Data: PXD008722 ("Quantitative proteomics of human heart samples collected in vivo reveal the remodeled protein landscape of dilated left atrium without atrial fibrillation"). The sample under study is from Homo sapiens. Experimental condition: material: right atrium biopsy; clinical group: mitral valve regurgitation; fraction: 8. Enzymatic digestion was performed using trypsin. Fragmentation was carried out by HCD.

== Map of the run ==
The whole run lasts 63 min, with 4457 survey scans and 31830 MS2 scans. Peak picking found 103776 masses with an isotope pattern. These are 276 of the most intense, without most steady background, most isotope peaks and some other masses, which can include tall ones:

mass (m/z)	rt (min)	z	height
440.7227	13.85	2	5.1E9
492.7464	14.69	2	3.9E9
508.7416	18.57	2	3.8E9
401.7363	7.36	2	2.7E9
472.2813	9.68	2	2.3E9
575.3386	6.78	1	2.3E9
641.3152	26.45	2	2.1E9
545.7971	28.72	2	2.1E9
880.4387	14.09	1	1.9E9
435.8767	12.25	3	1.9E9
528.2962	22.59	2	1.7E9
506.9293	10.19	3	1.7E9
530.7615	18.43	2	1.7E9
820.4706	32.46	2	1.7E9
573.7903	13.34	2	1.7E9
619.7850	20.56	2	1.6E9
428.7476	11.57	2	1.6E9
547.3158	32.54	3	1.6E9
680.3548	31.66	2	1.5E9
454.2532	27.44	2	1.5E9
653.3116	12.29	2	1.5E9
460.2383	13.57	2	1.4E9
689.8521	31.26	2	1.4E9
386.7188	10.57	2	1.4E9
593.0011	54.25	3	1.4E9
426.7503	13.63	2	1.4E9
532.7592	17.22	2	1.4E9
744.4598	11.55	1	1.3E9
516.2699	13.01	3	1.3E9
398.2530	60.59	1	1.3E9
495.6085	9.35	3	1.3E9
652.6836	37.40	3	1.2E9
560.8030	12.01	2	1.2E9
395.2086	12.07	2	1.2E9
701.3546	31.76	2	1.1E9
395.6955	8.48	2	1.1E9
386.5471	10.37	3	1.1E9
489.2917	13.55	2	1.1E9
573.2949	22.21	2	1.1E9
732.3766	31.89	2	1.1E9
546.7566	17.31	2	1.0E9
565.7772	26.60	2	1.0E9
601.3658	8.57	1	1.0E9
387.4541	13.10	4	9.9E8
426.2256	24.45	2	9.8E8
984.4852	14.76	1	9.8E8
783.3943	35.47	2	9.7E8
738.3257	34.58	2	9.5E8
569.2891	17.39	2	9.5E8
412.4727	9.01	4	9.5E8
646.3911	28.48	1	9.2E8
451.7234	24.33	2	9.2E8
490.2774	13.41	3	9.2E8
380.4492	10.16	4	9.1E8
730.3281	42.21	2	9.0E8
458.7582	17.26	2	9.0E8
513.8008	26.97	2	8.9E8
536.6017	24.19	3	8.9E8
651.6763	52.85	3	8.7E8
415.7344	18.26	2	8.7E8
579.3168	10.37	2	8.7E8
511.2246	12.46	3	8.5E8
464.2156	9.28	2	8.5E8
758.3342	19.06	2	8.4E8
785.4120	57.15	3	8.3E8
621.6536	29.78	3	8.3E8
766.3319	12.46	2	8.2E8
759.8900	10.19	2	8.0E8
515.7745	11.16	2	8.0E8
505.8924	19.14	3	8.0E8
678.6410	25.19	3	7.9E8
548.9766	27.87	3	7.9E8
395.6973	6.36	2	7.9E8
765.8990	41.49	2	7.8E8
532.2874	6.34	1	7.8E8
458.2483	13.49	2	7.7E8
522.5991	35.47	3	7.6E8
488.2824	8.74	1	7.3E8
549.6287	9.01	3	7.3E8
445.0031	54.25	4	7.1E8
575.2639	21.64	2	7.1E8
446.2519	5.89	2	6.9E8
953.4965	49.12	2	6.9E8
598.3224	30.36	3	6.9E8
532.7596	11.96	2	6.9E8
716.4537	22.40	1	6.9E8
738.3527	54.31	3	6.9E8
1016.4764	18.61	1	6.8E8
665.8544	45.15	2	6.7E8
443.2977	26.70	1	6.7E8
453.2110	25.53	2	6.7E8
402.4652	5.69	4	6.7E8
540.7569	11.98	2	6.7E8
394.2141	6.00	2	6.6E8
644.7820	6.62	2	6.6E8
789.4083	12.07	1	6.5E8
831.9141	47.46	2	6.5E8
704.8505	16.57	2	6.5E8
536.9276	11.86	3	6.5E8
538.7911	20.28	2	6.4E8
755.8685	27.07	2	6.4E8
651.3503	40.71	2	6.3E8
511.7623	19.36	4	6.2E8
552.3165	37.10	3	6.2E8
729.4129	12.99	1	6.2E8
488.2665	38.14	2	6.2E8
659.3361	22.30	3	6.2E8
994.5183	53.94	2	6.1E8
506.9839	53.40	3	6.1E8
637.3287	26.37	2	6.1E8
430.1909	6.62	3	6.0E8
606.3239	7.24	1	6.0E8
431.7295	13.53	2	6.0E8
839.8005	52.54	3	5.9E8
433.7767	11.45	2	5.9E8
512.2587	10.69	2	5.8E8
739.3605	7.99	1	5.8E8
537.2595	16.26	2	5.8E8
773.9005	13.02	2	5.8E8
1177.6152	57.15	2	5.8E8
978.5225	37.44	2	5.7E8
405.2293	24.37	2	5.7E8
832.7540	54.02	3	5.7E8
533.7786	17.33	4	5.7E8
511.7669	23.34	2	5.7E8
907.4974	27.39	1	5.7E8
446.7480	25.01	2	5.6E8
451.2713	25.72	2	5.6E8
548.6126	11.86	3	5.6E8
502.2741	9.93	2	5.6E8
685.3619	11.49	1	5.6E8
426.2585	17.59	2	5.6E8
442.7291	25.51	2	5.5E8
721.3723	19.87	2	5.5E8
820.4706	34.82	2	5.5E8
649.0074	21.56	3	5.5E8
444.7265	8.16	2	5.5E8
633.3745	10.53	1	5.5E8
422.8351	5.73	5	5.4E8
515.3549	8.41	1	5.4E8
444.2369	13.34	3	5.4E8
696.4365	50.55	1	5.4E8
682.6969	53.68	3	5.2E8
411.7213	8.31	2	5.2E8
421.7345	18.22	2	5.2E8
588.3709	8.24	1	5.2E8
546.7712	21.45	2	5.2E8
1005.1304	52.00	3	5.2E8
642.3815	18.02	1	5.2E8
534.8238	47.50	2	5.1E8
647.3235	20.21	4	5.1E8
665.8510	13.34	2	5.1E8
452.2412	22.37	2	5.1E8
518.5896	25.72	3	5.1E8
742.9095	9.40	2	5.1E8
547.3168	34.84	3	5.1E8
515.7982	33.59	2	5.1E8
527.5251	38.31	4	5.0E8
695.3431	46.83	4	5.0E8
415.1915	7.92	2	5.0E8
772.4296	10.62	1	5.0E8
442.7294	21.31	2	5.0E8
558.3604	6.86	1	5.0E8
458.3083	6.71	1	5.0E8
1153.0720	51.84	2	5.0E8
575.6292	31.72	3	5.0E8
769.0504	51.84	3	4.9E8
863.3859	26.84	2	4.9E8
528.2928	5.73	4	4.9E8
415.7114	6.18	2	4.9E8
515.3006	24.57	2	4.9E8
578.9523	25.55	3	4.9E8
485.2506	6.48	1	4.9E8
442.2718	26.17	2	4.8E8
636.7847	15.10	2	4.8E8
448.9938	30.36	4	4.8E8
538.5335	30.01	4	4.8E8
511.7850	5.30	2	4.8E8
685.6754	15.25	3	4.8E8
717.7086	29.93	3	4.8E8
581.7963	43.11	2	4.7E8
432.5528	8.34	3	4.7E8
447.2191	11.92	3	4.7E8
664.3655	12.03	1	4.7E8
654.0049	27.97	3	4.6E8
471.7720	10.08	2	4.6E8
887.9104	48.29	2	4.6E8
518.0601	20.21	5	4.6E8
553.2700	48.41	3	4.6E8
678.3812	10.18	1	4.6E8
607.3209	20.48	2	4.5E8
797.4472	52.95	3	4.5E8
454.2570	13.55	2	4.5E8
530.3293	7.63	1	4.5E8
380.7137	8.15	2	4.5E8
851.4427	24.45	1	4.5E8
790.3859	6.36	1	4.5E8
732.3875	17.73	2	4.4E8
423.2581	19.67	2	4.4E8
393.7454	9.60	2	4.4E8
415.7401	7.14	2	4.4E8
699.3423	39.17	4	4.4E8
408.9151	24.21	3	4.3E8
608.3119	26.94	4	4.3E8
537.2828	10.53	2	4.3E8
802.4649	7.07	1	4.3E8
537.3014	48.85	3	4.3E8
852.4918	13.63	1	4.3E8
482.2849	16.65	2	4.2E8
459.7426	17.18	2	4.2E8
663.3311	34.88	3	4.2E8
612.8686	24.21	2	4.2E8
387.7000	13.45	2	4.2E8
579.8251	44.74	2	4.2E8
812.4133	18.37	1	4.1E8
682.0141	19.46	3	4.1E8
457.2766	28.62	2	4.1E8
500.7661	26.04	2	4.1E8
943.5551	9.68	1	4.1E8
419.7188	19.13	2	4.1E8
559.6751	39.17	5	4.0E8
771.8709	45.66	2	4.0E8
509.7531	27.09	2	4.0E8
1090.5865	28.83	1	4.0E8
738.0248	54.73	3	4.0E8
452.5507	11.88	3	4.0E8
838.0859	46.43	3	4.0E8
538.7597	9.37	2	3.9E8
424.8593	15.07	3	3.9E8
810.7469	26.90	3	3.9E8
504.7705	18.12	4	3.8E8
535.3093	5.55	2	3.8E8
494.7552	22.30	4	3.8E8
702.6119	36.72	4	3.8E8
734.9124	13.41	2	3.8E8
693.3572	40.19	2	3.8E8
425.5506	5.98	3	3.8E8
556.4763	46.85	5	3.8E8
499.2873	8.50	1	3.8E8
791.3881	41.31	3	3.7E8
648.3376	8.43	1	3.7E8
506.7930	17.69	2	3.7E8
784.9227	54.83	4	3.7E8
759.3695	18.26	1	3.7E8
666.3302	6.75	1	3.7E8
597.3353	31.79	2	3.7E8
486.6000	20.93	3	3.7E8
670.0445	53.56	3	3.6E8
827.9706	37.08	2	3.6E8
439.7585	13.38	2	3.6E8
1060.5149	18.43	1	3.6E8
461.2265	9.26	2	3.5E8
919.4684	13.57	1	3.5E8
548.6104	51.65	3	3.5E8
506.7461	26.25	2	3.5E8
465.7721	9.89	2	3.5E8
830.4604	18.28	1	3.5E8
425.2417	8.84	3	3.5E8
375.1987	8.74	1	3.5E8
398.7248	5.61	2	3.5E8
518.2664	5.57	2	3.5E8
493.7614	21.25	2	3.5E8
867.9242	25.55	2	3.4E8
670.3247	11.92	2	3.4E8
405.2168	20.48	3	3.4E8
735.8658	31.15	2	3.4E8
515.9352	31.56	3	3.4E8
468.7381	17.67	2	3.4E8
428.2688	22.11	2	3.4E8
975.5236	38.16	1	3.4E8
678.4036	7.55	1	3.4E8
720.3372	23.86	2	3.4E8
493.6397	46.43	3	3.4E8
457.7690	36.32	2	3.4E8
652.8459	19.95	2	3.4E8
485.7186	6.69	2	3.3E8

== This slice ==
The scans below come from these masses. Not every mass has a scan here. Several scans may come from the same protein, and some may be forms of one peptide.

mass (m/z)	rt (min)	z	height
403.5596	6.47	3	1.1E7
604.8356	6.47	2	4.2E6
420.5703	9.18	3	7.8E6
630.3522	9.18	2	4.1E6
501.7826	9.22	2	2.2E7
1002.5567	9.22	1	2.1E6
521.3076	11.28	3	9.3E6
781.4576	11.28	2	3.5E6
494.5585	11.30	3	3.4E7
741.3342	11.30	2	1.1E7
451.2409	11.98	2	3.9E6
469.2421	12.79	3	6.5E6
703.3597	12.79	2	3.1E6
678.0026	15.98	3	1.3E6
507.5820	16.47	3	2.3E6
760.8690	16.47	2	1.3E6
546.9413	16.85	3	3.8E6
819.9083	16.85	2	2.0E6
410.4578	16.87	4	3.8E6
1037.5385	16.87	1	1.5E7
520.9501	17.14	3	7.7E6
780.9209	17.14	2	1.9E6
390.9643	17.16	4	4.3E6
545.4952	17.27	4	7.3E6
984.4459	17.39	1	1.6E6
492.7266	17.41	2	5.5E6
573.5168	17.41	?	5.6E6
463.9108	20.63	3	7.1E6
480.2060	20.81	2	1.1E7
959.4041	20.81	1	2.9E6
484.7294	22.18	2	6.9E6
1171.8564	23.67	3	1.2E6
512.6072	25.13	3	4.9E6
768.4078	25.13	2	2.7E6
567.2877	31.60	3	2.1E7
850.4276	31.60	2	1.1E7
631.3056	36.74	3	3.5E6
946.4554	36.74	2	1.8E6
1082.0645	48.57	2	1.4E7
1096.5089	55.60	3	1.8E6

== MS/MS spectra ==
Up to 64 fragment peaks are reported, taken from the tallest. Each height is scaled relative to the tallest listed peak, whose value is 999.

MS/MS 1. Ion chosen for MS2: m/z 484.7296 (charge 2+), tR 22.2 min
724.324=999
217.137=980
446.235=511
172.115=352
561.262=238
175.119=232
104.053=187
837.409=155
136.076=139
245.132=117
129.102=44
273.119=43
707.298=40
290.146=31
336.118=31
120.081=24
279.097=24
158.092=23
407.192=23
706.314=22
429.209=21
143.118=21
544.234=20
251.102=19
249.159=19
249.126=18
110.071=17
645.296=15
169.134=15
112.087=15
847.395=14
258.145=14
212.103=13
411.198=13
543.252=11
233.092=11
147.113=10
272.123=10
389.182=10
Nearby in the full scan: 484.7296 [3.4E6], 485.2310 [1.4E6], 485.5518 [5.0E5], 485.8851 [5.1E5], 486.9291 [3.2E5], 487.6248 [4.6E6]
Fragment assignments: y1+ +R (175.119), y2+ +D (290.146), y4+ +GV (446.235), y5+ +D (561.262), y6+ +Y (724.324), y7+ +I (837.409), b2+ +MI (245.132), y1-NH3+ (158.092), y2-NH3+ (273.119), y4-NH3+ (429.209), y5-H2O+ (543.252), y5-NH3+ (544.234), y6-H2O+ (706.314), y6-NH3+ (707.298), a2+ (217.137), int YD-CO (251.102), int DGV (272.123), int YD (279.097), int YDG (336.118), Imm-M (104.053), Imm-R-NH3 (112.087), Imm-Y (136.076)
Peptide call: MIYDGVDR
Probability: 0.99
Protein: Bone morphogenetic protein 10 (BMP10, O95393)

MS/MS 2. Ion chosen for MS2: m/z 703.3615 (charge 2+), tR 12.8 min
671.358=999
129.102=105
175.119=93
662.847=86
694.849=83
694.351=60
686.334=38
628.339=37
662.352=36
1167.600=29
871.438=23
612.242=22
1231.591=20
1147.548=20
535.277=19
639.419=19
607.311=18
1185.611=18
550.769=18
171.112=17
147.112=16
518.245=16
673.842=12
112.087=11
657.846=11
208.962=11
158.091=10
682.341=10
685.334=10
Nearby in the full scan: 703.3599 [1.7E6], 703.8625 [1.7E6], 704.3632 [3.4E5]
Fragment assignments: y1+ +R (175.119), y4+ +GM(+15.99)R (535.277), y8++ (518.245), b7+ (871.438), b10+ +GM(+15.99)R (1231.591), y1-NH3+ (158.091), b10-CH4SO+ (1167.600), parent-CH4SO++ (671.358), parent-H2O++ (694.351), parent-NH3++ (694.849), Imm-R-NH3 (112.087)
Peptide call: KLEEELEGM(+15.99)RR
Probability: 0.90
Protein: Desmoplakin (DSP, P15924)

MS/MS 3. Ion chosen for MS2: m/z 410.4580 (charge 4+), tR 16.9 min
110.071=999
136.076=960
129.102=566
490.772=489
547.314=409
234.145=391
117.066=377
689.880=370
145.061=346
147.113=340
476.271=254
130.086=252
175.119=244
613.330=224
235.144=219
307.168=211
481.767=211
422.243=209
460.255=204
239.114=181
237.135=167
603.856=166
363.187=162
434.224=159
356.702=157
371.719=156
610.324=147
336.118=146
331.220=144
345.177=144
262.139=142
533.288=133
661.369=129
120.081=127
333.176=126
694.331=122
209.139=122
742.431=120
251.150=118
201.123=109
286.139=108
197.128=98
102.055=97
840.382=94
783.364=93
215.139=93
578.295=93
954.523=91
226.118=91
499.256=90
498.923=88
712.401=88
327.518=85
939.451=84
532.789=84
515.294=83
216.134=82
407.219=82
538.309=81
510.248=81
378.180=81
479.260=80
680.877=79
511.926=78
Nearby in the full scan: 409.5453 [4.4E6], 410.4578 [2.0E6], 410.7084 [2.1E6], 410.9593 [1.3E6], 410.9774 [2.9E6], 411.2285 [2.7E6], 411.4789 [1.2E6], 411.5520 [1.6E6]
Fragment assignments: y1+ +K (147.113), y2+ +S (234.145), y3+ +E (363.187), y4+ +I (476.271), y5+ +H (613.330), y5++ (307.168), y6+ +V (712.401), y6++ (356.702), y8+ +LE (954.523), y10++ +HQ (610.324), y10+++ (407.219), y13+++ +SST (498.923), b2+ +SG (145.061), y1-H2O+ (129.102), y1-NH3+ (130.086), y2-H2O+ (216.134), y3-H2O+ (345.177), y9-H2O++ (532.789), b13-H2O++ (694.331), a2+ (117.066), int LEVH (479.260), Imm-E (102.055), Imm-H (110.071), y13+++ isotope (499.256)
Peptide call: SGSSTHQLEVHIESK
Probability: 0.99
Protein: Bone morphogenetic protein 10 (BMP10, O95393)

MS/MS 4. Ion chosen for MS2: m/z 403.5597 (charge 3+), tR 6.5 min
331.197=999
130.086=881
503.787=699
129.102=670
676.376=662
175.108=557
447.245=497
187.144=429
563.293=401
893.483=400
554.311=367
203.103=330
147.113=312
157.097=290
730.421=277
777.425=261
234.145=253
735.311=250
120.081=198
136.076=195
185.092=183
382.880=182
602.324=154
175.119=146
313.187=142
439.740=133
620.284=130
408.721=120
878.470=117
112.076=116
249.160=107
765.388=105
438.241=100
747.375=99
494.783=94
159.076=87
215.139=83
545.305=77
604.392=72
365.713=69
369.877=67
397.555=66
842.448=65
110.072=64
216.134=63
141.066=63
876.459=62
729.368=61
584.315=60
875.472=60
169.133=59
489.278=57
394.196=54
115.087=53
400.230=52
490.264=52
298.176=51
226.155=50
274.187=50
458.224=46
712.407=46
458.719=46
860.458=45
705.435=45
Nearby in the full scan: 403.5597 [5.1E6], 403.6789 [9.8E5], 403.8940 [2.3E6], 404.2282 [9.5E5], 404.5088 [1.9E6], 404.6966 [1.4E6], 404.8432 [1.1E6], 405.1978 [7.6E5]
Fragment assignments: y1+ +K (147.113), y2+ +S (234.145), y3+ +P (331.197), y5+ +RD (602.324), y6+ +K (730.421), y6++ (365.713), y7+ +Y (893.483), y7++ (447.245), y8++ +I (503.787), y9++ +T (554.311), y9+++ (369.877), b2+ +TT (203.103), b7+ (878.470), b7++ (439.740), y1-H2O+ (129.102), y1-NH3+ (130.086), y2-H2O+ (216.134), y3-H2O+ (313.187), y3-H2O++ (157.097), y5-H2O+ (584.315), y6-H2O+ (712.407), y7-H2O+ (875.472), y7-NH3+ (876.459), y7-H2O++ (438.241), y8-H2O++ (494.783), y9-H2O++ (545.305), b2-H2O+ (185.092), b3-H2O+ (298.176), b7-H2O+ (860.458), a2+ (175.108), parent-H2O+++ (397.555), int TI-CO (187.144), int TI (215.139), int KRD (400.230), int YKRD (563.293), Imm-Y (136.076)
Peptide call: TTIYKRDPSK
Probability: 0.99
Protein: Proliferation-associated protein 2G4 (PA2G4, Q9UQ80)

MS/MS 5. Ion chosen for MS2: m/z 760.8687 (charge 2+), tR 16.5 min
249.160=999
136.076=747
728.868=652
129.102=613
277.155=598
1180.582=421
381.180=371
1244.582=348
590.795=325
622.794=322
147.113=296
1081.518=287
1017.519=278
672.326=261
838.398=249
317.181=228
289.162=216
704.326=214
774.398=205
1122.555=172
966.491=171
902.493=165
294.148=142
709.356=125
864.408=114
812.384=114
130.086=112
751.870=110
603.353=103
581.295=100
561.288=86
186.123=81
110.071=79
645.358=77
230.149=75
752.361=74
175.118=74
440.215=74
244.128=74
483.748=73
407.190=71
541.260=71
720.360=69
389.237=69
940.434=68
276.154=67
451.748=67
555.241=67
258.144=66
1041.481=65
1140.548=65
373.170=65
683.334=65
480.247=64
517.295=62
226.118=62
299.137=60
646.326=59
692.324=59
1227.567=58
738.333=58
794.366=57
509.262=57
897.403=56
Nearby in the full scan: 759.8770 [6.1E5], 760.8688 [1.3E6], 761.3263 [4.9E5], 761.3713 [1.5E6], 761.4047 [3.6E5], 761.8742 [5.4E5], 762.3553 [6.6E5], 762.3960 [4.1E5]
Fragment assignments: y1+ +K (147.113), y2+ +M(+15.99) (294.148), y3+ +S (381.180), y4+ +V (480.247), y5+ +T (581.295), y6+ +Q (709.356), y7+ +E (838.398), y8+ +K (966.491), y8++ (483.748), y9+ +D (1081.518), y9++ (541.260), y10+ +Y (1244.582), y10++ (622.794), y11++ +Y (704.326), b2+ +LY (277.155), b3+ +Y (440.215), b4+ +D (555.241), b5+ +K (683.334), b6+ +E (812.384), b7+ +Q (940.434), b8+ +T (1041.481), b9+ +V (1140.548), y1-H2O+ (129.102), y1-NH3+ (130.086), y2-CH4SO+ (230.149), y3-CH4SO+ (317.181), y5-CH4SO+ (517.295), y6-CH4SO+ (645.358), y6-NH3+ (692.324), y7-CH4SO+ (774.398), y8-CH4SO+ (902.493), y8-CH4SO++ (451.748), y9-CH4SO+ (1017.519), y9-CH4SO++ (509.262), y10-CH4SO+ (1180.582), y10-CH4SO++ (590.795), y11-CH4SO++ (672.326), b6-H2O+ (794.366), b9-H2O+ (1122.555), a2+ (249.160), parent-CH4SO++ (728.868), parent-H2O++ (751.870), parent-NH3++ (752.361), int DK (244.128), int KE (258.144), int DKE (373.170), int YDK (407.190), Imm-Y (136.076)
Peptide call: LYYDKEQTVSM(+15.99)K
Probability: 0.99
Protein: Carbonic anhydrase 4 (CA4, P22748)

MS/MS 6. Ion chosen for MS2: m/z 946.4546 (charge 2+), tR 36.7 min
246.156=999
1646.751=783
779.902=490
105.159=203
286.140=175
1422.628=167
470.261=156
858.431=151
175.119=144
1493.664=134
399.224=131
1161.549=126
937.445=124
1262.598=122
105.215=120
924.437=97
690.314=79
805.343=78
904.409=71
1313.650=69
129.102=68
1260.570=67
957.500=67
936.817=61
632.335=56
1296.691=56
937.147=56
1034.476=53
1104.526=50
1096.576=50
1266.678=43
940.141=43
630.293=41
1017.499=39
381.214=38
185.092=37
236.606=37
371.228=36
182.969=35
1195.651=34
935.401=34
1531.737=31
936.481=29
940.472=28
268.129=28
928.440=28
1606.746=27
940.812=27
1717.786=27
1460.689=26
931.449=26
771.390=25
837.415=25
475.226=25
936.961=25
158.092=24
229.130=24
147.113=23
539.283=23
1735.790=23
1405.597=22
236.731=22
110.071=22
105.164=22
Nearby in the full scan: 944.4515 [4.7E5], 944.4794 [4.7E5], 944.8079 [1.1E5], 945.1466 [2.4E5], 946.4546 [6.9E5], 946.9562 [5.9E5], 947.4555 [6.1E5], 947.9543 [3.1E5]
Fragment assignments: y1+ +R (175.119), y2+ +A (246.156), y6+ (632.335), y8+ +PE (858.431), y9+ +V (957.500), y14++ (779.902), y15++ +D (837.415), b8+ (935.401), b9+ +V (1034.476), b11+ +PE (1260.570), b13+ +TV (1460.689), b14+ +A (1531.737), b15+ +D (1646.751), b16+ +A (1717.786), y1-NH3+ (158.092), y2-NH3+ (229.130), y9-NH3+ (940.472), y10-NH3+ (1096.576), y11-NH3+ (1195.651), y12-NH3+ (1296.691), y14-NH3++ (771.390), parent-H2O++ (937.445), int VAD (286.140)
Peptide call: SMDNMTVRVPETVADAR
Probability: 0.99
Protein: Adrenodoxin, mitochondrial (FDX1, P10109)

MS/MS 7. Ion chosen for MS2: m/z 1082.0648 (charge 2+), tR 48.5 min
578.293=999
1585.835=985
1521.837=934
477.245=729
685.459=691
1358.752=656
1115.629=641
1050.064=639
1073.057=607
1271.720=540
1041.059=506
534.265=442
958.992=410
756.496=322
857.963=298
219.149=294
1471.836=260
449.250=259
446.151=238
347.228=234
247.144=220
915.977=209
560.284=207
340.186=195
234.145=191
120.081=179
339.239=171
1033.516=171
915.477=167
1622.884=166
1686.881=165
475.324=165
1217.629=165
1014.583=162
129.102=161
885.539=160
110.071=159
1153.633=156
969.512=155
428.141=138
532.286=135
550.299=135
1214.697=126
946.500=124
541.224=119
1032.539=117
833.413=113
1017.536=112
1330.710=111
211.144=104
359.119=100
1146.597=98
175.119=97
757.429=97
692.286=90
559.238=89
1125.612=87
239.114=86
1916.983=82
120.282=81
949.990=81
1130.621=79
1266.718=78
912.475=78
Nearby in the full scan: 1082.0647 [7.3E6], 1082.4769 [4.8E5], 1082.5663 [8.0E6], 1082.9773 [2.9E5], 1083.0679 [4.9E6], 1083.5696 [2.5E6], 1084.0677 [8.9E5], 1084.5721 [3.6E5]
Fragment assignments: -
Peptide call: unknown

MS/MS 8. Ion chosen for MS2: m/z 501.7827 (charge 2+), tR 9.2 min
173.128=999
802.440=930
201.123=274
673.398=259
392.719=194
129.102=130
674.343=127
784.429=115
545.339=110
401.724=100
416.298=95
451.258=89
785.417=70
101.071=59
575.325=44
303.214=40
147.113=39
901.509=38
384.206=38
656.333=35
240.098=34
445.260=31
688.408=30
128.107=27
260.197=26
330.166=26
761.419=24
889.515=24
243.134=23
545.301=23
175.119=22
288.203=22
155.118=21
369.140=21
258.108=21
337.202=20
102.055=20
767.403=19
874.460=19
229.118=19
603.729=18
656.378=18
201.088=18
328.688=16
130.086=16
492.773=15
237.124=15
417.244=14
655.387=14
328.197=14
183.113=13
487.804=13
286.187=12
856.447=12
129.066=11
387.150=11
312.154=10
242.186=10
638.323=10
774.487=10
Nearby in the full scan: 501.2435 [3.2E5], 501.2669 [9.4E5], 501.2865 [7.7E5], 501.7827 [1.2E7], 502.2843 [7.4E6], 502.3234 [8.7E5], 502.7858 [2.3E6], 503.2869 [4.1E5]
Fragment assignments: y1+ +K (147.113), y2+ +R (303.214), y3+ +I (416.298), y4+ +E (545.339), y5+ +Q (673.398), y5++ (337.202), y6+ +E (802.440), y6++ (401.724), y7+ +V (901.509), y7++ (451.258), b2+ +TV (201.123), b3+ +E (330.166), b7+ (856.447), y1-H2O+ (129.102), y1-NH3+ (130.086), y2-NH3+ (286.187), y5-H2O+ (655.387), y5-NH3+ (656.378), y5-H2O++ (328.197), y5-NH3++ (328.688), y6-H2O+ (784.429), y6-NH3+ (785.417), y6-H2O++ (392.719), b2-H2O+ (183.113), b3-H2O+ (312.154), a2+ (173.128), parent-H2O++ (492.773), int VE (229.118), int EQ-H2O (240.098), int EI (243.134), int EQ (258.108), int EQE-H2O (369.140), int EQE (387.150), Imm-Q (101.071), Imm-E (102.055)
Peptide call: TVEQEIRK
Probability: 0.99
Protein: Triadin (TRDN, Q13061)

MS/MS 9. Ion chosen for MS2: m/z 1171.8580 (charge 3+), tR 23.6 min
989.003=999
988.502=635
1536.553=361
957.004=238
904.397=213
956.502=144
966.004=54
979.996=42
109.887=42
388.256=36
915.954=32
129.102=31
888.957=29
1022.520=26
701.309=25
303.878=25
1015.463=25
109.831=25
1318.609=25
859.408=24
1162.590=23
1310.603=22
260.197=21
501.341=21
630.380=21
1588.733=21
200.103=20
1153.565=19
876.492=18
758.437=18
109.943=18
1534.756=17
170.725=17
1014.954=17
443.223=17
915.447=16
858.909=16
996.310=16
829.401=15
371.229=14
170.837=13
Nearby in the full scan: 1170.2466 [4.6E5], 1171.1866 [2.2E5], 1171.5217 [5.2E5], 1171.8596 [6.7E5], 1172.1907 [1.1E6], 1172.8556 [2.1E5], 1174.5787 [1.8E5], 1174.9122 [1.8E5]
Fragment assignments: -
Peptide call: unknown

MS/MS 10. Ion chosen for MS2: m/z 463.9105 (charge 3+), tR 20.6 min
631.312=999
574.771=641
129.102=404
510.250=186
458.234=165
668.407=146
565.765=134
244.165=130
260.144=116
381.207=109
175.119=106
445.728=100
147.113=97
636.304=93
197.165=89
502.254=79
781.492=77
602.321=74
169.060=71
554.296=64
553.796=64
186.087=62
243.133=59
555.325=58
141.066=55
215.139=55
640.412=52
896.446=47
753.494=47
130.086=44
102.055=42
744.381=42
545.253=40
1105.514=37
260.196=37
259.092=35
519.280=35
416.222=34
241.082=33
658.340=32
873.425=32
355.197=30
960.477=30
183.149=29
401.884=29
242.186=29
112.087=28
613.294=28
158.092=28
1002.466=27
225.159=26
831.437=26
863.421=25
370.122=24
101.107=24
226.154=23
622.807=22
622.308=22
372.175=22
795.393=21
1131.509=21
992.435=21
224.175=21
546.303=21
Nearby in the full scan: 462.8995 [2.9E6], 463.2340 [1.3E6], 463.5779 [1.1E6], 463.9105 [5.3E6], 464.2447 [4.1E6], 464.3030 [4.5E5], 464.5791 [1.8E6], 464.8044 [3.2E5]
Compared with scan 2, the neutral mass is about 16.00 Da lighter. Recurring here: that scan's y1+. Shifted by that mass, divided by the ion's charge: scan 2's y4+ to 519.280, y8++ to 510.250.
Fragment assignments: y1+ +R (175.119), y4+ +GMR (519.280), y4++ (260.144), y6++ +LE (381.207), y7++ +E (445.728), y8++ +E (510.250), y9++ +E (574.771), y10++ +L (631.312), b2+ +KL (242.186), y1-NH3+ (158.092), y4-NH3+ (502.254), y6-NH3+ (744.381), y7-NH3+ (873.425), y8-NH3+ (1002.466), y9-NH3+ (1131.509), y9-H2O++ (565.765), y10-H2O++ (622.308), b2-H2O+ (224.175), b2-NH3+ (225.159), a1+ (101.107), parent-NH3+++ (458.234), int LE-CO (215.139), int EE-H2O (241.082), int LE (243.133), int EE (259.092), int LEE (372.175), Imm-E (102.055), Imm-R-NH3 (112.087), y10-H2O++ isotope (622.807)
Peptide call: KLEEELEGMRR
Probability: 0.99
Protein: Desmoplakin (DSP, P15924)

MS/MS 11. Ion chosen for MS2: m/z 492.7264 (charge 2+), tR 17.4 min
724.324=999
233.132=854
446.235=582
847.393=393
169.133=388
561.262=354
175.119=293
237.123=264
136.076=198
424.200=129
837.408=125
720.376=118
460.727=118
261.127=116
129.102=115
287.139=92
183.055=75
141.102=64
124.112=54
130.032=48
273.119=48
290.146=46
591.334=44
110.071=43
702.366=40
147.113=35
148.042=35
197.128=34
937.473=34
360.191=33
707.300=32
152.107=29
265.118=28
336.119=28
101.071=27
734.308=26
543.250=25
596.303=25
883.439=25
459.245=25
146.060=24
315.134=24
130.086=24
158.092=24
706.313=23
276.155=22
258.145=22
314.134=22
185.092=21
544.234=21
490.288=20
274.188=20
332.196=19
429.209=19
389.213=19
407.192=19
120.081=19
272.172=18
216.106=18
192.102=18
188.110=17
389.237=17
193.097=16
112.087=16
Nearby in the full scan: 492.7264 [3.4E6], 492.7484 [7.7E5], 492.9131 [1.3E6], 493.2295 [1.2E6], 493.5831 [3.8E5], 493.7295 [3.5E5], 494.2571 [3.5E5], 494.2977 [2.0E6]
Relative to scan 1, this peptide measures about 15.99 Da heavier. Shared peaks include scan 1's y1+, y2+, y4+, y5+, y6+ and y7+. Moved by the same mass: scan 1's b2+ to 261.127.
Fragment assignments: y1+ +R (175.119), y2+ +D (290.146), y3+ +V (389.213), y4+ +G (446.235), y5+ +D (561.262), y6+ +Y (724.324), y7+ +I (837.408), b2+ +M(+15.99)I (261.127), y1-NH3+ (158.092), y2-NH3+ (273.119), y4-NH3+ (429.209), y5-H2O+ (543.250), y5-NH3+ (544.234), y6-H2O+ (706.313), y6-NH3+ (707.300), b2-CH4SO+ (197.128), b3-CH4SO+ (360.191), a2+ (233.132), parent-CH4SO++ (460.727), int YDG (336.119), Imm-R-NH3 (112.087), Imm-Y (136.076)
Peptide call: M(+15.99)IYDGVDR
Probability: 0.99
Protein: Bone morphogenetic protein 10 (BMP10, O95393)
Likely also present: TYETTLEK (2+), giving y1+ (147.113), b2+ (265.118), y2+ (276.155), y3+ (389.237), y4+ (490.288), y5+ (591.334), y6+ (720.376), y7+ (883.439)

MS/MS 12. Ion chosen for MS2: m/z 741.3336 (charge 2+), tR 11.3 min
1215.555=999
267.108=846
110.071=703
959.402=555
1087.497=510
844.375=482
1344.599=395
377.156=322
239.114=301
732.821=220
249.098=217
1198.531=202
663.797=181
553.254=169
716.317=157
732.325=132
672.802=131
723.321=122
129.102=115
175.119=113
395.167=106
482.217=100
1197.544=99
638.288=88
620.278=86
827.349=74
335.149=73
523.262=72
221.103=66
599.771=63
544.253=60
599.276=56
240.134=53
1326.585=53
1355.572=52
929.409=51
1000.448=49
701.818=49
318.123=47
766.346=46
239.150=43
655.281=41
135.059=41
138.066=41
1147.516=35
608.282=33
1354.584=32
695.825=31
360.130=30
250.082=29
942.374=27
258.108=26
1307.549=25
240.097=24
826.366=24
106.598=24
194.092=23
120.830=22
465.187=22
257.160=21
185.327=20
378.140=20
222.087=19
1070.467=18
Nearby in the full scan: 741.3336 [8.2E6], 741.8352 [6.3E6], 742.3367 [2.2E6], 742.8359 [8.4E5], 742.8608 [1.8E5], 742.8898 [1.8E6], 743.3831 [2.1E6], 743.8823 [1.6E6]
Fragment assignments: y1+ +R (175.119), y2+ +C(+57.02) (335.149), y3+ +F (482.217), y4+ +A (553.254), y5+ +Y (716.317), y6+ +Q (844.375), y7+ +D (959.402), y8+ +K (1087.497), y8++ (544.253), y9+ +Q (1215.555), y9++ (608.282), y10+ +E (1344.599), y10++ (672.802), b2+ +HE (267.108), b3+ +Q (395.167), b4+ +K (523.262), b5+ +D (638.288), b6+ +Q (766.346), b7+ +Y (929.409), b8+ +A (1000.448), b9+ +F (1147.516), b10+ +C(+57.02) (1307.549), y2-NH3+ (318.123), y3-NH3+ (465.187), y6-NH3+ (827.349), y7-NH3+ (942.374), y8-NH3+ (1070.467), y9-H2O+ (1197.544), y9-NH3+ (1198.531), y9-H2O++ (599.276), y9-NH3++ (599.771), y10-H2O+ (1326.585), y10-H2O++ (663.797), b2-H2O+ (249.098), b3-H2O+ (377.156), b3-NH3+ (378.140), b5-H2O+ (620.278), a2+ (239.114), parent-H2O++ (732.325), parent-NH3++ (732.821), int EQ-H2O (240.097), int QK (257.160), int EQ (258.108), Imm-H (110.071)
Peptide call: HEQKDQYAFC(+57.02)R
Probability: 0.99
Protein: Triadin (TRDN, Q13061)

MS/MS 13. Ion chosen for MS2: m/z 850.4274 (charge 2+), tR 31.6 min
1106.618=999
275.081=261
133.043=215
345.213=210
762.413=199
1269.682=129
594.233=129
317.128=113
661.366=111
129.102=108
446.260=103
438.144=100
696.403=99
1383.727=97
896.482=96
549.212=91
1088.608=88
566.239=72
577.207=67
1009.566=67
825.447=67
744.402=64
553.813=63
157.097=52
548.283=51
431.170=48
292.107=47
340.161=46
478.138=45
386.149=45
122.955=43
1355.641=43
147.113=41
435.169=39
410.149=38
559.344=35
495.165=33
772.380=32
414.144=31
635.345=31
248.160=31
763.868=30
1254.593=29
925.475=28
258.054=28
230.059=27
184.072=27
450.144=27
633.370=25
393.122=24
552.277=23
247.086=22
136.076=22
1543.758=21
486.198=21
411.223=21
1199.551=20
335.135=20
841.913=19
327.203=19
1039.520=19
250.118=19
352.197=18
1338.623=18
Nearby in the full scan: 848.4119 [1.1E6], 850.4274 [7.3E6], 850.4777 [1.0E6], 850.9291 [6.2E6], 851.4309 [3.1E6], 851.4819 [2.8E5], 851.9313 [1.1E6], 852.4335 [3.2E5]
Fragment assignments: y1+ +K (147.113), y2+ +T (248.160), y3+ +P (345.213), y4+ +T (446.260), y5+ +L (559.344), y6+ +H (696.403), y7+ +E (825.447), y8+ +A (896.482), y9+ +L (1009.566), y10+ +P (1106.618), y10++ (553.813), y11+ +Y (1269.682), y11++ (635.345), y12+ +N (1383.727), y13+ +C(+57.02) (1543.758), y13++ (772.380), b2+ +GV (157.097), b3+ +C(+57.02) (317.128), b4+ +N (431.170), b5+ +Y (594.233), b11+ (1254.593), b12+ +T (1355.641), y3-H2O+ (327.203), y10-H2O+ (1088.608), y13-NH3++ (763.868), b4-NH3+ (414.144), b5-NH3+ (577.207), b12-NH3+ (1338.623), a2+ (129.102), a5+ (566.239), parent-NH3++ (841.913), int C(+57.02)N-CO (247.086), int C(+57.02)N (275.081), int HLT (352.197), int PLAE (411.223), int C(+57.02)NY (438.144), int PLAEH (548.283), int PLAEHL (661.366), Imm-C(cam) (133.043), Imm-Y (136.076)
Peptide call: GVC(+57.02)NYPLAEHLTPTK
Probability: 0.99
Protein: Bone morphogenetic protein 10 (BMP10, O95393)

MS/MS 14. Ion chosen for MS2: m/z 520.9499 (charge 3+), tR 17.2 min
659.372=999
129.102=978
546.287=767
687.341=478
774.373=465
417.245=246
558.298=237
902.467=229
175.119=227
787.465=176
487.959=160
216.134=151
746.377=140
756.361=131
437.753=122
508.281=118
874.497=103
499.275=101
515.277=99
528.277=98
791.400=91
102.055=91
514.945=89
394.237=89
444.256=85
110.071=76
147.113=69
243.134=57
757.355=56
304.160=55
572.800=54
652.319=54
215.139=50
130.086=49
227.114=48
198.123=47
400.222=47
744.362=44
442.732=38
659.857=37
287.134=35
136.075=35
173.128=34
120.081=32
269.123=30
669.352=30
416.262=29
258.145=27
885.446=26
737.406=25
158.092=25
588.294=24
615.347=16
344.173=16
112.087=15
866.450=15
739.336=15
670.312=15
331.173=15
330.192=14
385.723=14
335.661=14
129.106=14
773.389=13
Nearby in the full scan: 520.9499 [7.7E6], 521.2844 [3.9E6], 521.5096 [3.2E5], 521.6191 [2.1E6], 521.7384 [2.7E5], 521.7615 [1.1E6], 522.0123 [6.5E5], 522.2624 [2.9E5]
Fragment assignments: y1+ +R (175.119), y2+ +E (304.160), y3+ +I (417.245), y4+ +E (546.287), y5+ +I (659.372), y5++ (330.192), y6+ +K (787.465), y6++ (394.237), y7+ +S (874.497), y7++ (437.753), y12++ (737.406), b3+ +SRS (331.173), b4+ +L (444.256), b5+ +N (558.298), b6+ +E (687.341), b6++ (344.173), b7+ +S (774.373), b8+ +K (902.467), b9++ +I (508.281), b10++ +E (572.800), y1-NH3+ (158.092), y2-NH3+ (287.134), y3-NH3+ (400.222), y4-H2O+ (528.277), y6-NH3++ (385.723), b2-NH3+ (227.114), b6-NH3+ (670.312), b6-NH3++ (335.661), b7-H2O+ (756.361), b8-NH3+ (885.446), b8-H2O++ (442.732), b9-H2O++ (499.275), a4+ (416.262), a7+ (746.377), parent-H2O+++ (514.945), parent-NH3+++ (515.277), int SK-H2O (198.123), int IE-CO (215.139), int SK (216.134), int IE (243.134), Imm-E (102.055), Imm-R-NH3 (112.087)
Peptide call: SRSLNESKIEIER
Probability: 0.99
Protein: Desmoplakin (DSP, P15924)

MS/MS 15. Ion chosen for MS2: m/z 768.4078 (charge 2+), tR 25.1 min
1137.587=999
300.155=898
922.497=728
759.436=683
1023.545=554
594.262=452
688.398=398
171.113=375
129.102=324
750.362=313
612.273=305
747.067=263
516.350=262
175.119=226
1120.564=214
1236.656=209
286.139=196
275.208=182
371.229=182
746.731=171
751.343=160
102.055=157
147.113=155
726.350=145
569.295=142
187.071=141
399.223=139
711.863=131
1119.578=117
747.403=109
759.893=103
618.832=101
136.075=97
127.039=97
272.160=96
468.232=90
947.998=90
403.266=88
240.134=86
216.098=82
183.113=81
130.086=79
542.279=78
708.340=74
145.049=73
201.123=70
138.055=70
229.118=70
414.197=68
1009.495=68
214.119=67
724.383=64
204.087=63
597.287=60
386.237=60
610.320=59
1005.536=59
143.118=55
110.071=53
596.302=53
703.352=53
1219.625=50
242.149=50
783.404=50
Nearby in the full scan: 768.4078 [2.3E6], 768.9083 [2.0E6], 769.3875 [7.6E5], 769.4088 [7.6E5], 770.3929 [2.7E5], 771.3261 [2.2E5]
Fragment assignments: y1+ +K (147.113), y2+ +K (275.208), y3+ +Q (403.266), y4+ +L (516.350), y6+ +GD (688.398), y7+ +A (759.436), y8+ +Y (922.497), y9+ +T (1023.545), y10+ +N (1137.587), y10++ (569.295), y11+ +V (1236.656), y11++ (618.832), y13++ +GE (711.863), b2+ +LG (171.113), b3+ +E (300.155), b4+ +V (399.223), y1-H2O+ (129.102), y1-NH3+ (130.086), y3-NH3+ (386.237), y9-H2O+ (1005.536), y10-H2O+ (1119.578), y10-NH3+ (1120.564), y11-NH3+ (1219.625), y11-NH3++ (610.320), y13-NH3++ (703.352), b6-H2O+ (596.302), b6-NH3+ (597.287), a2+ (143.118), a3+ (272.160), a4+ (371.229), parent-NH3++ (759.893), int GE (187.071), int EV-CO (201.123), int VN (214.119), int NT (216.098), int EV (229.118), int LQ (242.149), int GEV (286.139), int GDLQ (414.197), Imm-E (102.055), Imm-Y (136.075)
Peptide call: LGEVNTYAGDLQKK
Probability: 0.99
Protein: Apolipoprotein A-IV (APOA4, P06727)

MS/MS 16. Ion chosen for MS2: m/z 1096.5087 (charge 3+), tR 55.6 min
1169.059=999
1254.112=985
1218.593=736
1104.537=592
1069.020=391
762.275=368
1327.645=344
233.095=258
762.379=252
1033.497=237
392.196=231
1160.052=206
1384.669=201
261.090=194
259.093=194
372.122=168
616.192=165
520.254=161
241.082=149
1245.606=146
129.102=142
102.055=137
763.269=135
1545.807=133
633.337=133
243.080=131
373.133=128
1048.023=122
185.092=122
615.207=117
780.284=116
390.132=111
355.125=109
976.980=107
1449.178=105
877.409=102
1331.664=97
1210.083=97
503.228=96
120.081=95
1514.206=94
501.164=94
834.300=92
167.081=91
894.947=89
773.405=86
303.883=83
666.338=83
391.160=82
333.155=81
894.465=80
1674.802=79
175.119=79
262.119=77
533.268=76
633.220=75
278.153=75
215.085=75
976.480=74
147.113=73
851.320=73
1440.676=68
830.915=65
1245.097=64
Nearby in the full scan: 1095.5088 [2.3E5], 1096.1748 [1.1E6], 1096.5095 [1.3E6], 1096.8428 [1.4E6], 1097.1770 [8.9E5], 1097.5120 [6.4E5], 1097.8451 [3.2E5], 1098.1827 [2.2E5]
Fragment assignments: -
Peptide call: unidentified

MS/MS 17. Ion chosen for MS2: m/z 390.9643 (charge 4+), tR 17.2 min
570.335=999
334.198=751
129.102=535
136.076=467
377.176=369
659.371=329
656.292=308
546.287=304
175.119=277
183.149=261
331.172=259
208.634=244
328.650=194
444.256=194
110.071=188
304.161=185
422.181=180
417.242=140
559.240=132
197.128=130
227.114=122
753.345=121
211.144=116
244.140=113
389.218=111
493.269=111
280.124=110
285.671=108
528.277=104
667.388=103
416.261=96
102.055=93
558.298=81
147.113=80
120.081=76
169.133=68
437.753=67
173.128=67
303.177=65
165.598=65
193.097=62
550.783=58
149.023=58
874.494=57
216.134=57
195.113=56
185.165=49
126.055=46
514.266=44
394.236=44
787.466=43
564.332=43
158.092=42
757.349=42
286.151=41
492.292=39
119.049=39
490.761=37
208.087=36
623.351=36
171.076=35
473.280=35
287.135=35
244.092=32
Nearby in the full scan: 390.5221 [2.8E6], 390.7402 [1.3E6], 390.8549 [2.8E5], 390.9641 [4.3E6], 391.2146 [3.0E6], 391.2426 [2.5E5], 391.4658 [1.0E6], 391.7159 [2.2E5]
The same neutral mass as scan 14, at another charge and at about the same time. Recurring here: scan 14's y2+, y3+, y4+, y5+, y6+, y6++, y7+ and y7++.
Fragment assignments: y1+ +R (175.119), y2+ +E (304.161), y3+ +I (417.242), y4+ +E (546.287), y5+ +I (659.371), y6+ +K (787.466), y6++ (394.236), y7+ +S (874.494), y7++ (437.753), b2+ +SR (244.140), b3+ +S (331.172), b4+ +L (444.256), b5+ +N (558.298), y1-NH3+ (158.092), y2-H2O+ (286.151), y2-NH3+ (287.135), y4-H2O+ (528.277), y8-H2O++ (493.269), y9-NH3++ (550.783), b2-NH3+ (227.114), b7-NH3+ (757.349), a3+ (303.177), a4+ (416.261), Imm-E (102.055)
Peptide call: SRSLNESKIEIER
Probability: 0.99
Protein: Desmoplakin (DSP, P15924)

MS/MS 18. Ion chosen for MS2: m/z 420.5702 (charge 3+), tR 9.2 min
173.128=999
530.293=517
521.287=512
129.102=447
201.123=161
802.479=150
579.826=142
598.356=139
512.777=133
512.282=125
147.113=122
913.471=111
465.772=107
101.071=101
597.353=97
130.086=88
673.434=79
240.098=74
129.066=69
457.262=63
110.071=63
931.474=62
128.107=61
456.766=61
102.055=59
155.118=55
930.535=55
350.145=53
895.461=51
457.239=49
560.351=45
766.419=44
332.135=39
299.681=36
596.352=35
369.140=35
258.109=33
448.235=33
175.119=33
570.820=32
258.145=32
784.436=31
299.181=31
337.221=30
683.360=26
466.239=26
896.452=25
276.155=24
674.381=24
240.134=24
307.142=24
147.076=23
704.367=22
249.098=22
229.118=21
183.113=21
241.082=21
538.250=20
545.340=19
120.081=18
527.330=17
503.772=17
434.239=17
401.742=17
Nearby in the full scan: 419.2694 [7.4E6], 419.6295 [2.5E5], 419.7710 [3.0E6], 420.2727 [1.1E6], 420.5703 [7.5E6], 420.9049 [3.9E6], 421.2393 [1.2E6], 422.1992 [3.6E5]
Compared with scan 8, the neutral mass is about 257.14 Da heavier. The peaks in common include scan 8's b2+ and y1+. Shifted by that mass, divided by the ion's charge: scan 8's y2+ to 560.351 (y4+ here), y3+ to 673.434 (y5+ here), y4+ to 802.479 (y6+ here), y5+ to 930.535 (y7+ here), y5++ to 465.772 (y7++ here).
Fragment assignments: y1+ +K (147.113), y2+ +E (276.155), y4+ +RK (560.351), y5+ +I (673.434), y5++ (337.221), y6+ +E (802.479), y6++ (401.742), y7+ +Q (930.535), y7++ (465.772), y8++ +E (530.293), y9++ +V (579.826), b2+ +TV (201.123), y1-H2O+ (129.102), y1-NH3+ (130.086), y2-H2O+ (258.145), y7-H2O++ (456.766), y7-NH3++ (457.262), y8-H2O++ (521.287), y9-H2O++ (570.820), b2-H2O+ (183.113), a2+ (173.128), int VE (229.118), int EQ-H2O (240.098), int EQ (258.109), int EIRK (527.330), Imm-Q (101.071), Imm-E (102.055)
Peptide call: TVEQEIRKEK
Probability: 0.99
Protein: Triadin (TRDN, Q13061)

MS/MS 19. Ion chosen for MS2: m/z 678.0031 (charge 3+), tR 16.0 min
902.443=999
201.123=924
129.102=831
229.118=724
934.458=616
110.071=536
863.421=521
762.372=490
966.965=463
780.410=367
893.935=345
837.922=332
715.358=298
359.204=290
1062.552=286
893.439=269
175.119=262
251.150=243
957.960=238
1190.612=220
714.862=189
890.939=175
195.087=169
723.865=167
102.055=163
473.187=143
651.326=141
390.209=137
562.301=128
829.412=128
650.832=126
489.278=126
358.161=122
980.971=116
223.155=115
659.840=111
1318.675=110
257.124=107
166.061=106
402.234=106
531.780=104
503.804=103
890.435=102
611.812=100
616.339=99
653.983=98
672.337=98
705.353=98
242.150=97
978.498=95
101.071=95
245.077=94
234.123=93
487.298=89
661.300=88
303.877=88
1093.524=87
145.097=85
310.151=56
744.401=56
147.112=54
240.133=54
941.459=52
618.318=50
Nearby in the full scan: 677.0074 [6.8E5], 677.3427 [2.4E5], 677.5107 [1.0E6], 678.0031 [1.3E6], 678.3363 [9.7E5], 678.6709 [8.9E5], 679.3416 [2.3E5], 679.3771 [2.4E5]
Fragment assignments: y1+ +R (175.119), y3+ +SQ (390.209), y4+ +V (489.278), y5+ +E (618.318), y6+ +S (705.353), y7+ +G (762.372), y8+ +T (863.421), y9+ +A (934.458), y10+ +K (1062.552), y10++ (531.780), y11+ +Q (1190.612), y12+ +Q (1318.675), y12++ (659.840), y13++ +Q (723.865), y14++ +I (780.410), y15++ +D (837.922), y16++ +E (902.443), y17++ +E (966.965), b2+ +VE (229.118), b3+ +E (358.161), b4+ +D (473.187), y12-H2O++ (650.832), y12-NH3++ (651.326), y13-H2O++ (714.862), y13-NH3++ (715.358), y15-NH3++ (829.412), y16-H2O++ (893.439), y16-NH3++ (893.935), y17-H2O++ (957.960), a2+ (201.123), int IQ (242.150), int ED (245.077), int QQ (257.124), Imm-Q (101.071), Imm-E (102.055)
Peptide call: VEEDIQQQKATGSEVSQR
Probability: 0.99
Protein: Desmoplakin (DSP, P15924)

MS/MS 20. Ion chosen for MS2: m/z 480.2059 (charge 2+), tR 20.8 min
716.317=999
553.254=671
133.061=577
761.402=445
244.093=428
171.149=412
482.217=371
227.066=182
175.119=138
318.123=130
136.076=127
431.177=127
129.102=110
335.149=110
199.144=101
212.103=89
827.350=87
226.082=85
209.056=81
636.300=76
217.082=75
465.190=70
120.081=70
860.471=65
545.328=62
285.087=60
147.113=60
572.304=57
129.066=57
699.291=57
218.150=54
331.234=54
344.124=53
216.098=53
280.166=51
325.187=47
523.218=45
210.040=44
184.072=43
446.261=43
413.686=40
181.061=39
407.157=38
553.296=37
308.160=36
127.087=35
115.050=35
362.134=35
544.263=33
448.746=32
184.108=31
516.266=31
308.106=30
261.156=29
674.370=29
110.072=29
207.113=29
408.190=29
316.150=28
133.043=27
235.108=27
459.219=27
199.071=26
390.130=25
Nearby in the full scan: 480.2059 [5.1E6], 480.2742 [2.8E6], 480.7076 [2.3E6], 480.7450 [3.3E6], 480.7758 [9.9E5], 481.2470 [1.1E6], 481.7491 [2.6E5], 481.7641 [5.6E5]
Compared with scan 12, the neutral mass is about 522.26 Da lighter. Shared peaks include that scan's y1+, y2+, y3+, y4+ and y5+. Shifted by that mass: scan 12's b6+ to 244.093 (b2+ here), b7+ to 407.157 (b3+ here).
Fragment assignments: y1+ +R (175.119), y2+ +C(+57.02) (335.149), y3+ +F (482.217), y4+ +A (553.254), y5+ +Y (716.317), b2+ +DQ (244.093), b3+ +Y (407.157), y2-NH3+ (318.123), y3-NH3+ (465.190), y5-NH3+ (699.291), y6-NH3+ (827.350), b2-H2O+ (226.082), b2-NH3+ (227.066), b3-NH3+ (390.130), a2+ (216.098), int YA-CO (207.113), int YA (235.108), int FC(+57.02) (308.106), Imm-F (120.081), Imm-C(cam) (133.043), Imm-Y (136.076)
Peptide call: DQYAFC(+57.02)R
Probability: 0.99
Protein: Triadin (TRDN, Q13061)

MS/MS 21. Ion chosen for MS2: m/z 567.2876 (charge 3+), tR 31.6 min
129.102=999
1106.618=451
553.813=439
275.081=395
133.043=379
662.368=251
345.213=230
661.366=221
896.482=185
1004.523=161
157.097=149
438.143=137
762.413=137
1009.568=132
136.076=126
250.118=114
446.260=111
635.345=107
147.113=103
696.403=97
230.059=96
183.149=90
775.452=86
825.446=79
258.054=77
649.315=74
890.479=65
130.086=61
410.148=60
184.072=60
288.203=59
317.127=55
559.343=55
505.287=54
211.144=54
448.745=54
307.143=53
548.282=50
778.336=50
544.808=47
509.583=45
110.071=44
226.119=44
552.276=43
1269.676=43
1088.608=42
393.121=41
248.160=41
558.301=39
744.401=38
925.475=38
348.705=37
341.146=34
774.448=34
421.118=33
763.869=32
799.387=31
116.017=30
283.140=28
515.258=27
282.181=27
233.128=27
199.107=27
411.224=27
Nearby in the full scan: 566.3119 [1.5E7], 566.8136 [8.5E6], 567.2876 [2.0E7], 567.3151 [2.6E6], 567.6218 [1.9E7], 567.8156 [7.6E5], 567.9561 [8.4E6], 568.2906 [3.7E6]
Same neutral mass as scan 13, in a different charge state and at about the same time. Shared peaks include scan 13's y6+, y7+, y8+, y9+, y10+, y10++, y11+ and y11++.
Fragment assignments: y1+ +K (147.113), y2+ +T (248.160), y3+ +P (345.213), y4+ +T (446.260), y5+ +L (559.343), y6+ +H (696.403), y6++ (348.705), y7+ +E (825.446), y8+ +A (896.482), y8++ (448.745), y9+ +L (1009.568), y9++ (505.287), y10+ +P (1106.618), y10++ (553.813), y11+ +Y (1269.676), y11++ (635.345), y13+++ +C(+57.02)N (515.258), y14+++ +V (548.282), b2+ +GV (157.097), b3+ +C(+57.02) (317.127), y1-NH3+ (130.086), y10-H2O+ (1088.608), y10-H2O++ (544.808), y13-NH3++ (763.869), a2+ (129.102), int PL-CO (183.149), int TP (199.107), int PL (211.144), int C(+57.02)N (275.081), int PLA (282.181), int PLAE (411.224), int C(+57.02)NY (438.143), int PLAEHL (661.366), Imm-H (110.071), Imm-C(cam) (133.043), Imm-Y (136.076)
Peptide call: GVC(+57.02)NYPLAEHLTPTK
Probability: 0.99
Protein: Bone morphogenetic protein 10 (BMP10, O95393)

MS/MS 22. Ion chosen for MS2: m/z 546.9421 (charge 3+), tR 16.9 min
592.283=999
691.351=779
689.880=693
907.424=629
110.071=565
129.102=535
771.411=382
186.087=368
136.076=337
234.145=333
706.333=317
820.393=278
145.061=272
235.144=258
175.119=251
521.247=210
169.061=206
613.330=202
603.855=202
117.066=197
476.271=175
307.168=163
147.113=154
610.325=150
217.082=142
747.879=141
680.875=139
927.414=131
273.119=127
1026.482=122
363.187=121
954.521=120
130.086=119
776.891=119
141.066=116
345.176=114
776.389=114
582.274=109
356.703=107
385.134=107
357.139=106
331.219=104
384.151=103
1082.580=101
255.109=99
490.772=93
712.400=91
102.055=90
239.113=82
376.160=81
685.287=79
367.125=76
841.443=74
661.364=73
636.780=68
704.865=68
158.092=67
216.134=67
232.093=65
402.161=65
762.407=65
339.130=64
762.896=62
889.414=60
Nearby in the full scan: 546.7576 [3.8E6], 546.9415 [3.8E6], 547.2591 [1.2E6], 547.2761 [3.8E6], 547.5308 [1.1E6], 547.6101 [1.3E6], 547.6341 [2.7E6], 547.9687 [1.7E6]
Same neutral mass as scan 3, at another charge and at about the same time. The peaks in common include that scan's y3+, y4+, y5+, y5++, y6+, y6++, y8+ and y10++.
Fragment assignments: y1+ +K (147.113), y2+ +S (234.145), y3+ +E (363.187), y4+ +I (476.271), y5+ +H (613.330), y5++ (307.168), y6+ +V (712.400), y6++ (356.703), y7+ +E (841.443), y8+ +L (954.521), y9+ +Q (1082.580), y10++ +H (610.325), y13++ +SST (747.879), y14++ +G (776.389), b2+ +SG (145.061), b3+ +S (232.093), b7+ (685.287), b9+ +LE (927.414), b10+ +V (1026.482), b11++ +H (582.274), y1-H2O+ (129.102), y1-NH3+ (130.086), y2-H2O+ (216.134), y3-H2O+ (345.176), b5-H2O+ (402.161), a2+ (117.066), Imm-E (102.055), Imm-H (110.071), y14++ isotope (776.891)
Peptide call: SGSSTHQLEVHIESK
Probability: 0.99
Protein: Bone morphogenetic protein 10 (BMP10, O95393)

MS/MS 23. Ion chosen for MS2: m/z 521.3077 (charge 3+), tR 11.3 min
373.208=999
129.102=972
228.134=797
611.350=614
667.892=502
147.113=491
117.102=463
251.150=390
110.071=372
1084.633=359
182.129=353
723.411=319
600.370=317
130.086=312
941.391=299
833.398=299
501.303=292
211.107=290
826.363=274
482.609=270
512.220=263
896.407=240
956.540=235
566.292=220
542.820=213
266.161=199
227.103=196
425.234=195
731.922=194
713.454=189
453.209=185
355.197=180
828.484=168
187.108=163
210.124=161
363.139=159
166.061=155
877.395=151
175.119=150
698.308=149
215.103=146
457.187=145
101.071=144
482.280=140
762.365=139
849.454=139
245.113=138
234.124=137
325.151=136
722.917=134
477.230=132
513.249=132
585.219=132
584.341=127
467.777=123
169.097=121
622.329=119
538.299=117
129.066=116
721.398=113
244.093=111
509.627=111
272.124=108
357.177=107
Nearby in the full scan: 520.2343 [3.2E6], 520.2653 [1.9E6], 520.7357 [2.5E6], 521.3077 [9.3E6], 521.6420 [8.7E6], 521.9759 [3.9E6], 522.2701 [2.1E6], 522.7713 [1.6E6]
Fragment assignments: y1+ +K (147.113), y3+ +PE (373.208), y3++ (187.108), y4+ +K (501.303), y5+ +V (600.370), y6+ +I (713.454), y7+ +D (828.484), y8+ +Q (956.540), y9+ +K (1084.633), y9++ (542.820), y10++ +H (611.350), y11++ +I (667.892), y12++ +Q (731.922), b2+ +VQ (228.134), b7+ (849.454), b7++ (425.234), y1-H2O+ (129.102), y1-NH3+ (130.086), y3-H2O+ (355.197), y12-H2O++ (722.917), y12-NH3++ (723.411), b2-H2O+ (210.124), b2-NH3+ (211.107), int PE (227.103), int QD (244.093), int IH (251.150), int HK (266.161), int QDI (357.177), Imm-Q (101.071), Imm-H (110.071)
Peptide call: VQIHKQDIVKPEK
Probability: 0.99
Protein: Triadin (TRDN, Q13061)

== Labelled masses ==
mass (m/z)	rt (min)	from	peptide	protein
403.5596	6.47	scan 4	TTIYKRDPSK	PA2G4
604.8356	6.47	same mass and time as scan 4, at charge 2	TTIYKRDPSK	PA2G4
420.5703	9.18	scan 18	TVEQEIRKEK	TRDN
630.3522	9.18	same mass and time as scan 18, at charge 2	TVEQEIRKEK	TRDN
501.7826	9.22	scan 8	TVEQEIRK	TRDN
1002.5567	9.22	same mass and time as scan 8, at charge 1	TVEQEIRK	TRDN
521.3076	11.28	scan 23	VQIHKQDIVKPEK	TRDN
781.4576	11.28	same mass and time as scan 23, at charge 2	VQIHKQDIVKPEK	TRDN
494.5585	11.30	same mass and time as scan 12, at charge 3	HEQKDQYAFC(+57.02)R	TRDN
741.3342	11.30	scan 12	HEQKDQYAFC(+57.02)R	TRDN
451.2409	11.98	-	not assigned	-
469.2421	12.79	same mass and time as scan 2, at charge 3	KLEEELEGM(+15.99)RR	DSP
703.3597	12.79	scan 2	KLEEELEGM(+15.99)RR	DSP
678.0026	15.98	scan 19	VEEDIQQQKATGSEVSQR	DSP
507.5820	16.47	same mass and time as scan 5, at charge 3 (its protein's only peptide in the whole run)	LYYDKEQTVSM(+15.99)K	CA4 (rests on one peptide)
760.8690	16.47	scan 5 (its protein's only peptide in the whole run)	LYYDKEQTVSM(+15.99)K	CA4 (rests on one peptide)
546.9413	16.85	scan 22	SGSSTHQLEVHIESK	BMP10
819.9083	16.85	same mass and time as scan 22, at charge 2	SGSSTHQLEVHIESK	BMP10
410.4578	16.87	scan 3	SGSSTHQLEVHIESK	BMP10
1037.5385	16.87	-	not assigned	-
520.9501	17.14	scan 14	SRSLNESKIEIER	DSP
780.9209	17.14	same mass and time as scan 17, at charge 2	SRSLNESKIEIER	DSP
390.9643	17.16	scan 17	SRSLNESKIEIER	DSP
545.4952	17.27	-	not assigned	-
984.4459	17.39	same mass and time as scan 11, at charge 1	M(+15.99)IYDGVDR	BMP10
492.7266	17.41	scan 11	M(+15.99)IYDGVDR	BMP10
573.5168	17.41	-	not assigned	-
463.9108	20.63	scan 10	KLEEELEGMRR	DSP
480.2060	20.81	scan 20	DQYAFC(+57.02)R	TRDN
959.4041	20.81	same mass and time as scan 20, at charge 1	DQYAFC(+57.02)R	TRDN
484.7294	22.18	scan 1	MIYDGVDR	BMP10
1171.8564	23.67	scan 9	not assigned	-
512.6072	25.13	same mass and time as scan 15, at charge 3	LGEVNTYAGDLQKK	APOA4
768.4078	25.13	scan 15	LGEVNTYAGDLQKK	APOA4
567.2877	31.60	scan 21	GVC(+57.02)NYPLAEHLTPTK	BMP10
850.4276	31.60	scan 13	GVC(+57.02)NYPLAEHLTPTK	BMP10
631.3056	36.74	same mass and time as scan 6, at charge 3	SMDNMTVRVPETVADAR	FDX1
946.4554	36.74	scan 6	SMDNMTVRVPETVADAR	FDX1
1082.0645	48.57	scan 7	not assigned	-
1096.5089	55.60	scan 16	not assigned	-

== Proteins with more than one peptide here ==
- Scans 1, 3, 11, 13, 21 and 22: 3 peptides of Bone morphogenetic protein 10 (BMP10, O95393). These scans cover residues 156-163, 213-227 and 354-368 of its 424 residues.
- Scans 2, 10, 14, 17 and 19: 3 peptides of Desmoplakin (DSP, P15924). These scans cover residues 1426-1443, 1593-1603 and 1693-1705 of its 2871 residues.
- Scans 8, 12, 18, 20 and 23: 5 peptides of Triadin (TRDN, Q13061). These scans cover residues 261-271, 453-462 and 538-550 of its 729 residues.